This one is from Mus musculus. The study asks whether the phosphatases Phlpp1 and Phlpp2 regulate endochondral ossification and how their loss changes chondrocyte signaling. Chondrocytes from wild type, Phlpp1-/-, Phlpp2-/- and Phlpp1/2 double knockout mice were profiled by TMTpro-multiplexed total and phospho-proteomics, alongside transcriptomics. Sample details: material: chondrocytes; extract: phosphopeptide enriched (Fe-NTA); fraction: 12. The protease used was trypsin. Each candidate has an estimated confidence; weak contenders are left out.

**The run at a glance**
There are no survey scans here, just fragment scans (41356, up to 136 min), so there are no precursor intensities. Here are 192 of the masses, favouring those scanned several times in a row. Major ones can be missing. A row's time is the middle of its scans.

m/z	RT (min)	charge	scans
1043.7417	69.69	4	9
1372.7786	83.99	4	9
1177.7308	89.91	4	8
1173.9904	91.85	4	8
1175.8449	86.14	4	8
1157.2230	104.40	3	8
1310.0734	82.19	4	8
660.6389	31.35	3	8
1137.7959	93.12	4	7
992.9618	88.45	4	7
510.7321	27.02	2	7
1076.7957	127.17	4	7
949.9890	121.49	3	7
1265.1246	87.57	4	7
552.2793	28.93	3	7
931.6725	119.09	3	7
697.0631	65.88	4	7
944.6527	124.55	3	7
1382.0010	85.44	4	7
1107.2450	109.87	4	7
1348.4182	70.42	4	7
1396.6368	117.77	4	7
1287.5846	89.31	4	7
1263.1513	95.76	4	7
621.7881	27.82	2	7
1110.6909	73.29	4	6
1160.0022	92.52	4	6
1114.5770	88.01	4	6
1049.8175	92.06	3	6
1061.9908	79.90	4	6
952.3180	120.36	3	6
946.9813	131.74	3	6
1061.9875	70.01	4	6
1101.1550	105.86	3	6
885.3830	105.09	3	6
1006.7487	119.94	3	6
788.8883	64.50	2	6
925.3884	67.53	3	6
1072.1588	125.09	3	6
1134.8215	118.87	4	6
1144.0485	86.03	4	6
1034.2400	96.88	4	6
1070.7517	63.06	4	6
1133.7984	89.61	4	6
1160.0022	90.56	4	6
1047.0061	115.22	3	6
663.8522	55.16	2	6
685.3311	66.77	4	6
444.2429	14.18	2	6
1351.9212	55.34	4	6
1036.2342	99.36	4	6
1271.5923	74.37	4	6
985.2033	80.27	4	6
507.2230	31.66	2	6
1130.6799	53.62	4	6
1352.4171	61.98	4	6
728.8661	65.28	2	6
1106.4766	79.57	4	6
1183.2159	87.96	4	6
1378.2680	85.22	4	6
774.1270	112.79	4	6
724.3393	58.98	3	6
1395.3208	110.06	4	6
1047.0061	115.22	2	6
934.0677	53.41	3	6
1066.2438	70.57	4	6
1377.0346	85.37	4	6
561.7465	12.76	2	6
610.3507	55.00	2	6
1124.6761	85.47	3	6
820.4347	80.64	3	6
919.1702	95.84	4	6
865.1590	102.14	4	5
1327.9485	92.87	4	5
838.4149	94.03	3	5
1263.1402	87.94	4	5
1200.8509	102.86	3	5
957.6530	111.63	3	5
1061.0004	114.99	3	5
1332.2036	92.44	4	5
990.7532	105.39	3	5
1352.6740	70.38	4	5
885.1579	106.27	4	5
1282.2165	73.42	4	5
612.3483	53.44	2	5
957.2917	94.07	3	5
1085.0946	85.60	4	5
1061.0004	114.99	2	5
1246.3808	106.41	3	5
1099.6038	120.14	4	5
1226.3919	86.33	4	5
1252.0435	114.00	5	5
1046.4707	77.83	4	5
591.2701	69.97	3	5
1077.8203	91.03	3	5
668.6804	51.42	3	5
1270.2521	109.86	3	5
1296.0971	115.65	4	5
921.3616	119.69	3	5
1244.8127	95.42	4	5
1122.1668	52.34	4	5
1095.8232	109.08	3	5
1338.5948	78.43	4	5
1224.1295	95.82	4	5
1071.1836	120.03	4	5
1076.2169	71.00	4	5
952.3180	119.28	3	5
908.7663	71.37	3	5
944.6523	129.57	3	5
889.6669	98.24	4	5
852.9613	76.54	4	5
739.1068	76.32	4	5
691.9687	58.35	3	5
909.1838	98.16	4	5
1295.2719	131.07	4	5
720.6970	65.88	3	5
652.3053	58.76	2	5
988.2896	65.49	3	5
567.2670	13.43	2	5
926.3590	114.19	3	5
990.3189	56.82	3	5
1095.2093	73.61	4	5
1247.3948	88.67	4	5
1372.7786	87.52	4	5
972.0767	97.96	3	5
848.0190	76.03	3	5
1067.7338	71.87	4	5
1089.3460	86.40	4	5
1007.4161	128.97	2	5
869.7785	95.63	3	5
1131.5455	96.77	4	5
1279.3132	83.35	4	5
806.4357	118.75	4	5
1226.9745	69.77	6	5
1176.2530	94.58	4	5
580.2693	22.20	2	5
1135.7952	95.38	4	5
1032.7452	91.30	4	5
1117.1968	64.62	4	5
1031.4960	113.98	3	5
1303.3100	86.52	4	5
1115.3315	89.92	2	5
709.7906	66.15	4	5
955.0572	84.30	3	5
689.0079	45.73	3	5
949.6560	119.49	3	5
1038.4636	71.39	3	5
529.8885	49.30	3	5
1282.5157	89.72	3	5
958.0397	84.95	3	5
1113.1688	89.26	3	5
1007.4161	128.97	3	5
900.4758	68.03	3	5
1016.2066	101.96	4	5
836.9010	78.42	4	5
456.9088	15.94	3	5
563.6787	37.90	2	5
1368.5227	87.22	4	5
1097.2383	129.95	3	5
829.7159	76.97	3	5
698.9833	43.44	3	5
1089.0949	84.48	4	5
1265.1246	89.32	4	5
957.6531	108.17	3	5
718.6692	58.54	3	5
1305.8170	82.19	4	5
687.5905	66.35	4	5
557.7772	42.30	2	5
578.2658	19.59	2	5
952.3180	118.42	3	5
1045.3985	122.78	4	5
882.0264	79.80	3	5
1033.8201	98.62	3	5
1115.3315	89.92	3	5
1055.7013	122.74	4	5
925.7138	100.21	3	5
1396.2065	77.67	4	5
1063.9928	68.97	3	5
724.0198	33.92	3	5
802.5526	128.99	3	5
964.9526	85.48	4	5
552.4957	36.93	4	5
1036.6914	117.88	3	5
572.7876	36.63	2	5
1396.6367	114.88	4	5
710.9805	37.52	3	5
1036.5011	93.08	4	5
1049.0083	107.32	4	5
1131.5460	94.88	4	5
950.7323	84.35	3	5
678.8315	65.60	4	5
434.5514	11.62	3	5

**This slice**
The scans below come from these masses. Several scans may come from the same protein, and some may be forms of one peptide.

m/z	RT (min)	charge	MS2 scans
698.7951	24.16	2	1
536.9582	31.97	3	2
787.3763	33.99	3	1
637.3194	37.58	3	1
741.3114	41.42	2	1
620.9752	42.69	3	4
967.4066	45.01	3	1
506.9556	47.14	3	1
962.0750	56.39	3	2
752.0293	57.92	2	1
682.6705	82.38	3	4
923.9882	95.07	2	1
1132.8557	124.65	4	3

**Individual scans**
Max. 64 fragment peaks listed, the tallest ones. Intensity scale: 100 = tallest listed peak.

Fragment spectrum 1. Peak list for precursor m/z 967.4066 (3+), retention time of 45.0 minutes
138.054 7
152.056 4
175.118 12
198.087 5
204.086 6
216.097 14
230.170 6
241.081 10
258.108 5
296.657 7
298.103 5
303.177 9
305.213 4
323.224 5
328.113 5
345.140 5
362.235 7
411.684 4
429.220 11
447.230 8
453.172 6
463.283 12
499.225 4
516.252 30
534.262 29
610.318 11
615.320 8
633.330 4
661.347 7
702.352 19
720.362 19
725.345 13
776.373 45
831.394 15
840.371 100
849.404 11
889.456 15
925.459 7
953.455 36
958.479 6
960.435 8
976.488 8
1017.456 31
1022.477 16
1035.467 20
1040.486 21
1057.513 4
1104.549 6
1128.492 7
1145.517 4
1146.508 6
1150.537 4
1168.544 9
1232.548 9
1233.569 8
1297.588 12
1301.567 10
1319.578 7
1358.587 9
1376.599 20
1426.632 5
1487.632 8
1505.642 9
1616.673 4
Annotated peaks:
m/z 175.118: y1
m/z 303.177: y2
m/z 447.230: y4
m/z 534.262: y5
m/z 633.330: y6
m/z 720.362: y7
m/z 849.404: y8
m/z 1035.467: y10
m/z 362.235: b1
m/z 463.283: b2
m/z 610.318: b3
m/z 725.345: b4
m/z 840.371: b5
m/z 953.455: b6
m/z 1040.486: b7
m/z 1168.544: b8
m/z 1297.588: b9
m/z 1426.632: b10
m/z 429.220: y4-H2O
m/z 516.252: y5-H2O
m/z 615.320: y6-H2O
m/z 702.352: y7-H2O
m/z 831.394: y8-H2O
m/z 960.435: y9-H2O
m/z 1017.456: y10-H2O
m/z 1145.517: y11-H2O
m/z 1146.508: y11-NH3
m/z 1232.548: y12-H3PO4
m/z 1319.578: y13-H3PO4
m/z 1376.599: y14-H3PO4
m/z 1505.642: y15-H3PO4
m/z 661.347: b4-CH4SO
m/z 776.373: b5-CH4SO
m/z 889.456: b6-CH4SO
m/z 976.488: b7-CH4SO
m/z 1022.477: b7-H2O
m/z 1104.549: b8-CH4SO
m/z 1150.537: b8-H2O
m/z 925.459: a6
m/z 198.087: SQ-H2O internal
m/z 216.097: SQ internal
m/z 258.108: QE internal
m/z 345.140: SQE internal
m/z 305.213: intact tag
Potential peptides:
  [TMTpro]-GTM[Oxidation]DDISQEEGSS[Phospho]QGEESVSGSQR (85%)
  [TMTpro]-GTM[Oxidation]DDISQEEGS[Phospho]SQGEESVSGSQR (10%)
Protein: Structural maintenance of chromosomes protein 1A (Smc1a, Q9CU62)

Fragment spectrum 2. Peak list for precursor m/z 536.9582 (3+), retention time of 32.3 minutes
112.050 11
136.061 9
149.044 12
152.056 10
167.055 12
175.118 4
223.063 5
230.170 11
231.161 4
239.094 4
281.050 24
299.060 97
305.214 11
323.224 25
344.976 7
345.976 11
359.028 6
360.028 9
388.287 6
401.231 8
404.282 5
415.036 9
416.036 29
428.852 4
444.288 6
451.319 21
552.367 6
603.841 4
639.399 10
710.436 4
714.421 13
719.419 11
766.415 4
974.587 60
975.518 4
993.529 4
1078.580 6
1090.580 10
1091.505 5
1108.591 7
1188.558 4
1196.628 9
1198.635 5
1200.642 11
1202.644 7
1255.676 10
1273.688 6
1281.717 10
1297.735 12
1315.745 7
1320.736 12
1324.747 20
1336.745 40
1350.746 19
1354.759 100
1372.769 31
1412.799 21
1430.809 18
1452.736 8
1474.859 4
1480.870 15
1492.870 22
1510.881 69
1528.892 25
Annotated peaks:
m/z 451.319: y1
m/z 552.367: y2
m/z 639.399: y3
m/z 710.436: y4
m/z 231.161: b1++
m/z 714.421: b4-H2O
m/z 401.231: b5-H3PO4++
m/z 305.214: intact tag
Potential peptides:
  [TMTpro]-RPSSS[Phospho]ASTK[TMTpro] (30%)
  [TMTpro]-RPSS[Phospho]SASTK[TMTpro] (30%)
  [TMTpro]-RPS[Phospho]SSASTK[TMTpro] (25%)
Protein: Sorbin and SH3 domain-containing protein 1 (Sorbs1, Q62417)

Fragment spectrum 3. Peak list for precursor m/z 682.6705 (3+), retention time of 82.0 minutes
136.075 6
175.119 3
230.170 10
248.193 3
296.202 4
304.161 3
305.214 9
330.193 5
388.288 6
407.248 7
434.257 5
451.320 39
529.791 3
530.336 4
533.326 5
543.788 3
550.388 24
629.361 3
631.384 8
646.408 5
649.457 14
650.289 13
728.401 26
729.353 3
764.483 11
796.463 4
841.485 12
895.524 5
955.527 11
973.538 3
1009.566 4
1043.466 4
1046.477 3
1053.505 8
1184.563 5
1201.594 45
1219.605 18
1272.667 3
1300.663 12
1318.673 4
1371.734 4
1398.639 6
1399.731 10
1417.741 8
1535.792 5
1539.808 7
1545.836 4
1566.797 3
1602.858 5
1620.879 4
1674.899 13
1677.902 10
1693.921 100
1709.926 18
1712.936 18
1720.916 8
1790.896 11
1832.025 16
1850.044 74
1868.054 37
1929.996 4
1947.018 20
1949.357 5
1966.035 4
Annotated peaks:
m/z 451.320: y1
m/z 550.388: y2
m/z 649.457: y3
m/z 764.483: y4
m/z 895.524: y5
m/z 1009.566: y6
m/z 530.336: b2-H3PO4
m/z 330.193: b3-H3PO4++
m/z 1053.505: b6-H3PO4
m/z 650.289: b8-H3PO4++
m/z 1398.639: b9-H3PO4
m/z 305.214: intact tag
Potential peptides:
  [TMTpro]-S[Phospho]RES[Phospho]LNMDVVK[TMTpro] (99%)
Protein: Kinesin light chain (Klc1, Q7M6Z9)

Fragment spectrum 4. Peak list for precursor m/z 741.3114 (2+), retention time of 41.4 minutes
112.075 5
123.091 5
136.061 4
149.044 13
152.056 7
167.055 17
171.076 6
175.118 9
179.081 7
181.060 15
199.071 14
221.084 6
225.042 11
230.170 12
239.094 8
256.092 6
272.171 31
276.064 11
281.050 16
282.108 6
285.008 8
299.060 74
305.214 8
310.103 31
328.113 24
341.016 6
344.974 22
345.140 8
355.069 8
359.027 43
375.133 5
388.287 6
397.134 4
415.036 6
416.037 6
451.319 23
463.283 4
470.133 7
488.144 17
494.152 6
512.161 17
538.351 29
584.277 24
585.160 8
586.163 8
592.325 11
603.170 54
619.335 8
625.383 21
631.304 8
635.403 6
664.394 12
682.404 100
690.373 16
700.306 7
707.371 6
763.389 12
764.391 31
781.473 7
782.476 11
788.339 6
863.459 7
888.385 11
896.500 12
Annotated peaks:
m/z 451.319: y1
m/z 538.351: y2
m/z 625.383: y3
m/z 682.404: y4
m/z 781.473: y5
m/z 896.500: y6
m/z 664.394: y4-H2O
m/z 199.071: b2-H3PO4
m/z 328.113: b3-H3PO4
m/z 488.144: b4-H3PO4
m/z 603.170: b5-H3PO4
m/z 375.133: C[Carbamidomethyl]DV internal
m/z 305.214: intact tag
Potential peptides:
  [Acetyl]-SS[Phospho]EC[Carbamidomethyl]DVGSSK[TMTpro] (60%)
  [Acetyl]-S[Phospho]SEC[Carbamidomethyl]DVGSSK[TMTpro] (40%)
Protein: Sorbin and SH3 domain-containing protein 1 (Sorbs1, Q62417)

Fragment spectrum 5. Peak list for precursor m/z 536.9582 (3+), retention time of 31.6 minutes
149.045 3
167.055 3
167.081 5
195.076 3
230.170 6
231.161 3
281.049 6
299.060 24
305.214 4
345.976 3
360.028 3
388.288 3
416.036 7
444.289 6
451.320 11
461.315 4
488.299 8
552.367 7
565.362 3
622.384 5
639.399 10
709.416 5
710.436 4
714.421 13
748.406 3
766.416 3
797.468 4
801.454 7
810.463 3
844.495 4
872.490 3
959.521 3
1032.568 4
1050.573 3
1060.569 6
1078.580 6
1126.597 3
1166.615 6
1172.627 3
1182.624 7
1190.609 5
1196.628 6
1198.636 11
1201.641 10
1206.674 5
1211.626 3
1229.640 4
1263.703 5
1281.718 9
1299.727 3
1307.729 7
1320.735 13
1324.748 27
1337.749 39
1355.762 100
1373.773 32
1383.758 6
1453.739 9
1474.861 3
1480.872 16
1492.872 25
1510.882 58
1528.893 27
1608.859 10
Annotated peaks:
m/z 451.320: y1
m/z 552.367: y2
m/z 639.399: y3
m/z 710.436: y4
m/z 797.468: y5
m/z 461.315: b1
m/z 231.161: b1++
m/z 1050.573: y8-H3PO4
m/z 714.421: b4-H3PO4
m/z 801.454: b5-H3PO4
m/z 872.490: b6-H3PO4
m/z 959.521: b7-H3PO4
m/z 1060.569: b8-H3PO4
m/z 1608.859: p
m/z 305.214: intact tag
Potential peptides:
  [TMTpro]-RPSS[Phospho]SASTK[TMTpro] (55%)
  [TMTpro]-RPS[Phospho]SSASTK[TMTpro] (30%)
Protein: Sorbin and SH3 domain-containing protein 1 (Sorbs1, Q62417)

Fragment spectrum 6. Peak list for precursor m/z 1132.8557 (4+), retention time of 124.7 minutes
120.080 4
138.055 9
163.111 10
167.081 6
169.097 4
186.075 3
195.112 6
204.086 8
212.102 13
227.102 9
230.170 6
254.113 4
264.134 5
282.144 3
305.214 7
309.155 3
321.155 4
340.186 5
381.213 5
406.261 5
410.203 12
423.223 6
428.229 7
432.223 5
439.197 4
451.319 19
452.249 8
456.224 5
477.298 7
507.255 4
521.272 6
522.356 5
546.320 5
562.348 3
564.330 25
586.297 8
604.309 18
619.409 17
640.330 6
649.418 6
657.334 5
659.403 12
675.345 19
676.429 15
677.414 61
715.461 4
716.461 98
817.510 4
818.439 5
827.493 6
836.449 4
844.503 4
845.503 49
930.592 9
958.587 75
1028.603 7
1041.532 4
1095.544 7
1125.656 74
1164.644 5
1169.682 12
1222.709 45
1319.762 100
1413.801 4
Annotated peaks:
m/z 451.319: y1
m/z 522.356: y2
m/z 619.409: y3
m/z 716.461: y4
m/z 1028.603: y7
m/z 1125.656: y8
m/z 1222.709: y9
m/z 1319.762: y10
m/z 406.261: b1
m/z 477.298: b2
m/z 564.330: b3
m/z 677.414: b4
m/z 845.503: b6
m/z 958.587: b7
m/z 1169.682: b9
m/z 1413.801: b11
m/z 546.320: b3-H2O
m/z 659.403: b4-H2O
m/z 827.493: b6-H2O
m/z 649.418: a4
m/z 817.510: a6
m/z 930.592: a7
m/z 169.097: PA internal
m/z 195.112: PP internal
m/z 212.102: PN internal
m/z 227.102: PE internal
m/z 264.134: PPS-H2O internal
m/z 282.144: PPS internal
m/z 309.155: PNP internal
m/z 340.186: PEL internal
m/z 381.213: PPSV internal
m/z 410.203: PPSQ internal
m/z 452.249: PPSVA internal
m/z 456.224: PNPF internal
m/z 507.255: PPPSQ internal
m/z 604.309: PPPPSQ internal
m/z 120.080: imm F
m/z 305.214: intact tag
Potential peptides:
  [TMTpro]-TASLPAIPNPFPELTGAAPGS[Phospho]PPSVAPSSLPPPPSQPPAK[TMTpro] (50%)
  [TMTpro]-TASLPAIPNPFPELTGAAPGSPPS[Phospho]VAPSSLPPPPSQPPAK[TMTpro] (10%)
  [TMTpro]-TASLPAIPNPFPELTGAAPGSPPSVAPS[Phospho]SLPPPPSQPPAK[TMTpro] (10%)
  [TMTpro]-TASLPAIPNPFPELTGAAPGSPPSVAPSS[Phospho]LPPPPSQPPAK[TMTpro] (10%)
Protein: Growth factor receptor-bound protein 10 (Grb10, Q60760), if the peptide is right

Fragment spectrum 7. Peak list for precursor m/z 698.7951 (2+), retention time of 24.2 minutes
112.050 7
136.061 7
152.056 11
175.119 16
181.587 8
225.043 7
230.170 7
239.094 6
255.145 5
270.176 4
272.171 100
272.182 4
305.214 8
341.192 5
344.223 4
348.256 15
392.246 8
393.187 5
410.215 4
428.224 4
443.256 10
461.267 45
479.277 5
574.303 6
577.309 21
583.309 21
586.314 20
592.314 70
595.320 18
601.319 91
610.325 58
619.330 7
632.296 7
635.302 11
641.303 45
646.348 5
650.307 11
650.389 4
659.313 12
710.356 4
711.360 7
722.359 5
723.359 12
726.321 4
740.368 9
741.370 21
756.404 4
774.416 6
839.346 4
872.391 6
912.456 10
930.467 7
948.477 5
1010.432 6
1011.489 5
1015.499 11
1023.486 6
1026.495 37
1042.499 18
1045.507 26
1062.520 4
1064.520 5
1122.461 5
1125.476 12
Annotated peaks:
m/z 175.119: y1
m/z 272.171: y2
m/z 392.246: b1
m/z 255.145: y2-NH3
m/z 341.192: y3-H3PO4
m/z 428.224: y4-H3PO4
m/z 740.368: y8-H3PO4
m/z 461.267: b2-H3PO4
m/z 305.214: intact tag
Potential peptides:
  [TMTpro]-SS[Phospho]PSGASS[Phospho]PR (85%)
  [TMTpro]-SS[Phospho]PS[Phospho]GASSPR (5%)
Protein: E3 ubiquitin-protein ligase MYCBP2 (Mycbp2, Q7TPH6)

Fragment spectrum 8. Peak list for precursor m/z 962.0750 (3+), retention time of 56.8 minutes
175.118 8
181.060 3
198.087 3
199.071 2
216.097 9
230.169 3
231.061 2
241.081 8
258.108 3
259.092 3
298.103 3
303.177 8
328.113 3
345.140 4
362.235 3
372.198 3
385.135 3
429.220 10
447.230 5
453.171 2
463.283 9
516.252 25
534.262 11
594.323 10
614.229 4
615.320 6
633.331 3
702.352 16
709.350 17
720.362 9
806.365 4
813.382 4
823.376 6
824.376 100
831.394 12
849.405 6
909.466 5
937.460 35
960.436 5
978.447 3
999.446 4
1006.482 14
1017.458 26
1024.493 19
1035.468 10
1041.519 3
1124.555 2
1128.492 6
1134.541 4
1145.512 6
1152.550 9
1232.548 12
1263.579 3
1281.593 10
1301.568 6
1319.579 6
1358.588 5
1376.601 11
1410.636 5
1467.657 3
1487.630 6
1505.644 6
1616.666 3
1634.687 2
Relative to scan 1, this peptide measures about 15.99 Da lighter. Shared peaks include that scan's y1, y2, y4, y5, y6, y7, y8 and y10. Shifted by that mass: that scan's b3 to 594.323, b4 to 709.350, b5 to 824.376, b6 to 937.460, b7 to 1024.493.
Annotated peaks:
m/z 175.118: y1
m/z 303.177: y2
m/z 447.230: y4
m/z 534.262: y5
m/z 633.331: y6
m/z 720.362: y7
m/z 849.405: y8
m/z 978.447: y9
m/z 1035.468: y10
m/z 362.235: b1
m/z 463.283: b2
m/z 594.323: b3
m/z 709.350: b4
m/z 824.376: b5
m/z 937.460: b6
m/z 1024.493: b7
m/z 1152.550: b8
m/z 1281.593: b9
m/z 1410.636: b10
m/z 1467.657: b11
m/z 372.198: y3-H2O
m/z 429.220: y4-H2O
m/z 516.252: y5-H2O
m/z 615.320: y6-H2O
m/z 702.352: y7-H2O
m/z 831.394: y8-H2O
m/z 960.436: y9-H2O
m/z 1017.458: y10-H2O
m/z 1145.512: y11-H2O
m/z 1232.548: y12-H3PO4
m/z 1319.579: y13-H3PO4
m/z 1376.601: y14-H3PO4
m/z 1505.644: y15-H3PO4
m/z 1634.687: y16-H3PO4
m/z 806.365: b5-H2O
m/z 1006.482: b7-H2O
m/z 1134.541: b8-H2O
m/z 1263.579: b9-H2O
m/z 909.466: a6
m/z 1124.555: a8
m/z 198.087: SQ-H2O internal
m/z 216.097: SQ internal
m/z 231.061: DD internal
m/z 241.081: EE-H2O internal
m/z 258.108: QE internal
m/z 259.092: EE internal
m/z 345.140: SQE internal
Potential peptides:
  [TMTpro]-GTMDDISQEEGSS[Phospho]QGEESVSGSQR (65%)
  [TMTpro]-GTMDDISQEEGSSQGEESVSGS[Phospho]QR (15%)
  [TMTpro]-GTMDDISQEEGSSQGEESVS[Phospho]GSQR (10%)
  [TMTpro]-GTMDDISQEEGS[Phospho]SQGEESVSGSQR (5%)
Protein: Structural maintenance of chromosomes protein 1A (Smc1a, Q9CU62)

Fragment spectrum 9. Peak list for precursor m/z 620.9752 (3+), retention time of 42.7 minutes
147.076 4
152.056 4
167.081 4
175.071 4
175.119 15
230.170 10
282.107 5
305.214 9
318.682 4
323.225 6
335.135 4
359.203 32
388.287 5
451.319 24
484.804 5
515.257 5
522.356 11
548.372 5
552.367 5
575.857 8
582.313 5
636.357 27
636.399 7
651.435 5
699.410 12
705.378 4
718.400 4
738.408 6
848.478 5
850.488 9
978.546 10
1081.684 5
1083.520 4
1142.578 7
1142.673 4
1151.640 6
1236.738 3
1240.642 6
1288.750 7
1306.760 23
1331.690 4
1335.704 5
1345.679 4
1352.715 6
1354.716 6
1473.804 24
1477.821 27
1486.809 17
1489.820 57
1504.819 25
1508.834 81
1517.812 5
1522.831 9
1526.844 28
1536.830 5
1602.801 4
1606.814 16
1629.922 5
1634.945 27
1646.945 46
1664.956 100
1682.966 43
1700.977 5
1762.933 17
Annotated peaks:
m/z 175.119: y1
m/z 359.203: y3
m/z 484.804: b4++
m/z 1081.684: b5
m/z 1335.704: b7
m/z 515.257: y5-H3PO4
m/z 575.857: b6-H3PO4++
m/z 305.214: intact tag
Potential peptides:
  [TMTpro]-K[TMTpro]SGSIS[Phospho]SS[Phospho]PSR (75%)
  [TMTpro]-K[TMTpro]SGSIS[Phospho]S[Phospho]SPSR (15%)
Protein: Delta(14)-sterol reductase LBR (Lbr, Q3U9G9)

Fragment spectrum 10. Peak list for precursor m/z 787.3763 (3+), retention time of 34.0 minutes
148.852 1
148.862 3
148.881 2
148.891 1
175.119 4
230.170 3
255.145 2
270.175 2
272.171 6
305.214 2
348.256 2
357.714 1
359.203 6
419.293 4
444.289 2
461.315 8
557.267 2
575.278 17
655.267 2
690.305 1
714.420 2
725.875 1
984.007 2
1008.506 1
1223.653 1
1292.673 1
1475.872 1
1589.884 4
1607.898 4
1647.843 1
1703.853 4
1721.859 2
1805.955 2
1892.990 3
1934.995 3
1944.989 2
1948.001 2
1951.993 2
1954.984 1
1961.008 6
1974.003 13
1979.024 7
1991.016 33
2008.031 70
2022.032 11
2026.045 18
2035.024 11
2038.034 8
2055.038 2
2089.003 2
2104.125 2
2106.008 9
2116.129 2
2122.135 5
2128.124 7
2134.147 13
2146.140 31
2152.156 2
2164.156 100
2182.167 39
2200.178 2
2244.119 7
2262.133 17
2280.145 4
Annotated peaks:
m/z 175.119: y1
m/z 272.171: y2
m/z 359.203: y3
m/z 575.278: y5
m/z 690.305: y6
m/z 1223.653: y8
m/z 461.315: b1
m/z 255.145: y2-NH3
m/z 557.267: y5-H2O
m/z 1292.673: y9-H3PO4
m/z 725.875: y11-H3PO4++
m/z 714.420: b4-H3PO4
m/z 357.714: b4-H3PO4++
m/z 305.214: intact tag
Potential peptides:
  [TMTpro]-RPSS[Phospho]SAS[Phospho]TK[TMTpro]DSESPR (40%)
  [TMTpro]-RPS[Phospho]SSAS[Phospho]TK[TMTpro]DSESPR (20%)
  [TMTpro]-RPSS[Phospho]S[Phospho]ASTK[TMTpro]DSESPR (15%)
  [TMTpro]-RPS[Phospho]SS[Phospho]ASTK[TMTpro]DSESPR (5%)
Protein: a variant or close relative of Sorbin and SH3 domain-containing protein 1 (Sorbs1, Q62417)

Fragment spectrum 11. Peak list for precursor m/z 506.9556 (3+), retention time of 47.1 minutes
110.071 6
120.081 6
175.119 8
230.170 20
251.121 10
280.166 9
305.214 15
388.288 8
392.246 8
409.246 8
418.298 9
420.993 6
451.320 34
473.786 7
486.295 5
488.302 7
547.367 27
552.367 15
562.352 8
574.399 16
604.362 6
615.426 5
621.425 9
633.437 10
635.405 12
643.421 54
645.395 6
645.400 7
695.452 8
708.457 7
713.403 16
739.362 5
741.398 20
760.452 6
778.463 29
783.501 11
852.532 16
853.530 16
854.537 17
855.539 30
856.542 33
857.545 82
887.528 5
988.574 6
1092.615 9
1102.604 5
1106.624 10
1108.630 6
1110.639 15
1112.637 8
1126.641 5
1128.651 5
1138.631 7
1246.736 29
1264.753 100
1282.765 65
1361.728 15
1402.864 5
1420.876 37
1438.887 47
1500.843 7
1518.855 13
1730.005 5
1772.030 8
Annotated peaks:
m/z 451.320: y1
m/z 552.367: y2
m/z 778.463: y4
m/z 418.298: b1
m/z 574.399: b2
m/z 741.398: b3
m/z 760.452: y4-H2O
m/z 643.421: b3-H3PO4
m/z 713.403: a3
m/z 1518.855: p
m/z 305.214: intact tag
Potential peptides:
  [TMTpro]-IRS[Phospho]PETK[TMTpro] (50%)
  [TMTpro]-LRS[Phospho]PETK[TMTpro] (50%)
Protein: Inactive histone-lysine N-methyltransferase 2E (Kmt2e, Q3UG20) (or a close relative)

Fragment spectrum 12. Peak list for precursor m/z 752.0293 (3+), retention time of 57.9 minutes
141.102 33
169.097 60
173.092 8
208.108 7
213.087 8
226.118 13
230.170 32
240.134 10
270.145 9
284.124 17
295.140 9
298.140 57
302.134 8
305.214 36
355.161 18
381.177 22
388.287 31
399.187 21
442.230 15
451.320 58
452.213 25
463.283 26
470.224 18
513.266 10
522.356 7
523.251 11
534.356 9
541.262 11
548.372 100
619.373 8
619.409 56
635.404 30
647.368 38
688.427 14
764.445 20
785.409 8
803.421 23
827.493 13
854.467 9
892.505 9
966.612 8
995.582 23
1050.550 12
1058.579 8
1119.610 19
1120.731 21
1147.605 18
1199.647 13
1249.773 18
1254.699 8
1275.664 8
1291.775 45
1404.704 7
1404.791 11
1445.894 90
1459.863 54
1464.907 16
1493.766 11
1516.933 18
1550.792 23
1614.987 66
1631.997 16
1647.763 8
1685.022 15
Annotated peaks:
m/z 451.320: y1
m/z 548.372: y2
m/z 635.404: y3
m/z 764.445: y4
m/z 892.505: y5
m/z 463.283: b2
m/z 647.368: b4
m/z 1058.579: y7-H3PO4
m/z 1254.699: y9-H3PO4
m/z 803.421: b6-H3PO4
m/z 619.373: a4
m/z 355.161: PQE internal
m/z 305.214: intact tag
Potential peptides:
  [TMTpro]-GTPSSS[Phospho]PVS[Phospho]PQESPK[TMTpro] at M+1 (85%)
  [TMTpro]-GTPSS[Phospho]SPVS[Phospho]PQESPK[TMTpro] at M+1 (15%)
Protein: Sorbin and SH3 domain-containing protein 1 (Sorbs1, Q62417)

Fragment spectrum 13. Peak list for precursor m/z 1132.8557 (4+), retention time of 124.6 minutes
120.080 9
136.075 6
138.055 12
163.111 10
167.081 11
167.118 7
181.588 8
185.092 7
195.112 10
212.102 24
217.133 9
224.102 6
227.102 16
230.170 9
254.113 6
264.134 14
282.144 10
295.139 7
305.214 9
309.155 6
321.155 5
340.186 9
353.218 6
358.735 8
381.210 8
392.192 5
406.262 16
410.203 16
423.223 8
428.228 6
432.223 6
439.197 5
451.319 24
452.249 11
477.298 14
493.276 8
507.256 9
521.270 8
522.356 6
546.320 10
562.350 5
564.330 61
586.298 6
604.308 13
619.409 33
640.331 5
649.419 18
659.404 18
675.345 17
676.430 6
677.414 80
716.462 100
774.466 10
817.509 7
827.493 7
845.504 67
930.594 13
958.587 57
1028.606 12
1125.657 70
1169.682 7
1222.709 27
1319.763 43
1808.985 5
Annotated peaks:
m/z 451.319: y1
m/z 522.356: y2
m/z 619.409: y3
m/z 716.462: y4
m/z 358.735: y4++
m/z 1028.606: y7
m/z 1125.657: y8
m/z 1222.709: y9
m/z 1319.763: y10
m/z 406.262: b1
m/z 477.298: b2
m/z 564.330: b3
m/z 677.414: b4
m/z 774.466: b5
m/z 845.504: b6
m/z 958.587: b7
m/z 1169.682: b9
m/z 546.320: b3-H2O
m/z 659.404: b4-H2O
m/z 827.493: b6-H2O
m/z 649.419: a4
m/z 817.509: a6
m/z 930.594: a7
m/z 167.081: PS-H2O internal
m/z 167.118: PP-CO internal
m/z 185.092: PS internal
m/z 195.112: PP internal
m/z 212.102: PN internal
m/z 227.102: PE internal
m/z 264.134: PPS-H2O internal
m/z 282.144: PPS internal
m/z 309.155: PNP internal
m/z 340.186: PEL internal
m/z 381.210: PPSV internal
m/z 410.203: PPSQ internal
m/z 452.249: PPSVA internal
m/z 493.276: PAIPN internal
m/z 507.256: PPPSQ internal
m/z 604.308: PPPPSQ internal
m/z 120.080: imm F
m/z 305.214: intact tag
Potential peptides:
  [TMTpro]-TASLPAIPNPFPELTGAAPGS[Phospho]PPSVAPSSLPPPPSQPPAK[TMTpro] (50%)
  [TMTpro]-TASLPAIPNPFPELTGAAPGSPPS[Phospho]VAPSSLPPPPSQPPAK[TMTpro] (10%)
  [TMTpro]-TASLPAIPNPFPELTGAAPGSPPSVAPS[Phospho]SLPPPPSQPPAK[TMTpro] (10%)
  [TMTpro]-TASLPAIPNPFPELT[Phospho]GAAPGSPPSVAPSSLPPPPSQPPAK[TMTpro] (10%)
Protein: Growth factor receptor-bound protein 10 (Grb10, Q60760), if the peptide is right

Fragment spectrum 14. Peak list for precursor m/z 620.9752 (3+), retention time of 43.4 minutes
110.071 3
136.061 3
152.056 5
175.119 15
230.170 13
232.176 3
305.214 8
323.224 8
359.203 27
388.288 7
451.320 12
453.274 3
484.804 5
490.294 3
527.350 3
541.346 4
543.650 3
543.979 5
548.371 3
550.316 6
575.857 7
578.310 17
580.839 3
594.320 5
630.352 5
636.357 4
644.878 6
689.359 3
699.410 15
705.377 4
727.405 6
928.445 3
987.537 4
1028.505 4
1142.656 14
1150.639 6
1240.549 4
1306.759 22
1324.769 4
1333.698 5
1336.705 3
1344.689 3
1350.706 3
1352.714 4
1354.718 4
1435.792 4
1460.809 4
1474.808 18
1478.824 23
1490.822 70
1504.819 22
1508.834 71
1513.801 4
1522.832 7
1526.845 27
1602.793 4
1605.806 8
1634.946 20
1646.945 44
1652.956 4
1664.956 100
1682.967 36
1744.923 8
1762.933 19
Annotated peaks:
m/z 175.119: y1
m/z 359.203: y3
m/z 484.804: b4++
m/z 541.346: b5++
m/z 575.857: b6-H3PO4++
m/z 305.214: intact tag
Potential peptides:
  [TMTpro]-K[TMTpro]SGSIS[Phospho]SS[Phospho]PSR (65%)
  [TMTpro]-K[TMTpro]SGSIS[Phospho]S[Phospho]SPSR (15%)
  [TMTpro]-K[TMTpro]SGSISS[Phospho]S[Phospho]PSR (10%)
Protein: Delta(14)-sterol reductase LBR (Lbr, Q3U9G9)

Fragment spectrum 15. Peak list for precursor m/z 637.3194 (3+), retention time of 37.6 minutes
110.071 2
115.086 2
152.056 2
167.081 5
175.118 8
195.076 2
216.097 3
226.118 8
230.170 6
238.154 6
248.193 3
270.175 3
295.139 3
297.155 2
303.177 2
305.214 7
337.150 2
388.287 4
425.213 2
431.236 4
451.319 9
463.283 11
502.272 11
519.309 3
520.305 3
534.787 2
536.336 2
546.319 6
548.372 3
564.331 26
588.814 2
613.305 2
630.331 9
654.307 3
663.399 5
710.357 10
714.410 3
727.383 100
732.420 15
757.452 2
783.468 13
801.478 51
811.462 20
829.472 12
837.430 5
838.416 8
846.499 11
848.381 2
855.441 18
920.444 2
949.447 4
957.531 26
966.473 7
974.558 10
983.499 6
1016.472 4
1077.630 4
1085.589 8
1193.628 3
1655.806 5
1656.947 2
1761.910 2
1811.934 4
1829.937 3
Annotated peaks:
m/z 175.118: y1
m/z 303.177: y2
m/z 431.236: y3
m/z 502.272: y4
m/z 630.331: y5
m/z 727.383: y6
m/z 855.441: y7
m/z 983.499: y8
m/z 463.283: b2
m/z 564.331: b3
m/z 663.399: b4
m/z 613.305: y5-NH3
m/z 710.357: y6-NH3
m/z 838.416: y7-NH3
m/z 966.473: y8-NH3
m/z 546.319: b3-H2O
m/z 732.420: b5-H3PO4
m/z 829.472: b6-H3PO4
m/z 957.531: b7-H3PO4
m/z 1085.589: b8-H3PO4
m/z 536.336: a3
m/z 226.118: PQ internal
m/z 297.155: PQA internal
m/z 425.213: QPQA internal
m/z 305.214: intact tag
Potential peptides:
  [TMTpro]-SATVS[Phospho]PQQPQAQQR (99%)
Protein: Sorbin and SH3 domain-containing protein 1 (Sorbs1, Q62417)

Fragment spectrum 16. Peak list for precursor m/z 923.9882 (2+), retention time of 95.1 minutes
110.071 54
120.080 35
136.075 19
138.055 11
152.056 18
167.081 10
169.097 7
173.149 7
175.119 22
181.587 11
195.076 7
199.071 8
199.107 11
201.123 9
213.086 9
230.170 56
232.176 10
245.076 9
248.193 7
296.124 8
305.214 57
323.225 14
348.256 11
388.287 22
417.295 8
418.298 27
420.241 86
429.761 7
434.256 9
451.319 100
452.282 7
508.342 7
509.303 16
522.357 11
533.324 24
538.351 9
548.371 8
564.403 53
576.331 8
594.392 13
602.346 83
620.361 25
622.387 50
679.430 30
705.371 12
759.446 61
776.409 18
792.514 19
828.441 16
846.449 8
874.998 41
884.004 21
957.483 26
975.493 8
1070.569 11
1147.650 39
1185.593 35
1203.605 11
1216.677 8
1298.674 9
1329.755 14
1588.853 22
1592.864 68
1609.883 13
Annotated peaks:
m/z 451.319: y1
m/z 564.403: y2
m/z 679.430: y3
m/z 792.514: y4
m/z 1147.650: y7
m/z 420.241: b1
m/z 533.324: b2
m/z 1216.677: y8-H3PO4
m/z 1329.755: y9-H3PO4
m/z 705.371: y9-H2O++
m/z 602.346: b3-H3PO4
m/z 828.441: b5-H3PO4
m/z 957.483: b6-H3PO4
m/z 1070.569: b7-H3PO4
m/z 1185.593: b8-H3PO4
m/z 1298.674: b9-H3PO4
m/z 874.998: p-H3PO4++
m/z 305.214: intact tag
Potential peptides:
  [TMTpro]-DIS[Phospho]PEEIDLK[TMTpro] (99%)
Protein: Sorbin and SH3 domain-containing protein 1 (Sorbs1, Q62417)

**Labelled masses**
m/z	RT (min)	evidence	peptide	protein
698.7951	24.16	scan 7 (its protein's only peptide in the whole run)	[TMTpro]-SS[Phospho]PSGASS[Phospho]PR (site uncertain)	Mycbp2 (rests on one peptide)
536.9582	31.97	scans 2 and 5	[TMTpro]-RPSS[Phospho]SASTK[TMTpro] (site uncertain)	Sorbs1
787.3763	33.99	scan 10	[TMTpro]-RPSS[Phospho]SAS[Phospho]TK[TMTpro]DSESPR (site uncertain)	a variant or close relative of Sorbs1
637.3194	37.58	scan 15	[TMTpro]-SATVS[Phospho]PQQPQAQQR	Sorbs1
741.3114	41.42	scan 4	[Acetyl]-SS[Phospho]EC[Carbamidomethyl]DVGSSK[TMTpro] (site uncertain)	Sorbs1
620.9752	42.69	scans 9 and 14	[TMTpro]-K[TMTpro]SGSIS[Phospho]SS[Phospho]PSR (site uncertain)	Lbr
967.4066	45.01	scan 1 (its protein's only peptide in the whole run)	[TMTpro]-GTM[Oxidation]DDISQEEGSS[Phospho]QGEESVSGSQR (site uncertain)	Smc1a (rests on one peptide)
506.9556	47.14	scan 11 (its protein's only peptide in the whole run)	[TMTpro]-IRS[Phospho]PETK[TMTpro] (I or L uncertain)	Kmt2e (or a close relative) (rests on one peptide)
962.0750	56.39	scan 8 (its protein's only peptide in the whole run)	[TMTpro]-GTMDDISQEEGSS[Phospho]QGEESVSGSQR (site uncertain)	Smc1a (rests on one peptide)
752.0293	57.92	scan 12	[TMTpro]-GTPSSS[Phospho]PVS[Phospho]PQESPK[TMTpro] at M+1 (site uncertain)	Sorbs1
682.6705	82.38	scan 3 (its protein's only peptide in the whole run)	[TMTpro]-S[Phospho]RES[Phospho]LNMDVVK[TMTpro]	Klc1 (rests on one peptide)
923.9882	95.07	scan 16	[TMTpro]-DIS[Phospho]PEEIDLK[TMTpro]	Sorbs1
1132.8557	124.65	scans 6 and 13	[TMTpro]-TASLPAIPNPFPELTGAAPGS[Phospho]PPSVAPSSLPPPPSQPPAK[TMTpro] (uncertain)	Grb10, if the peptide is right

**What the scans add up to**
- Scans 2, 4, 5, 10, 12, 15 and 16: 6 peptides of Sorbin and SH3 domain-containing protein 1 (Sorbs1, Q62417) or of its close relatives.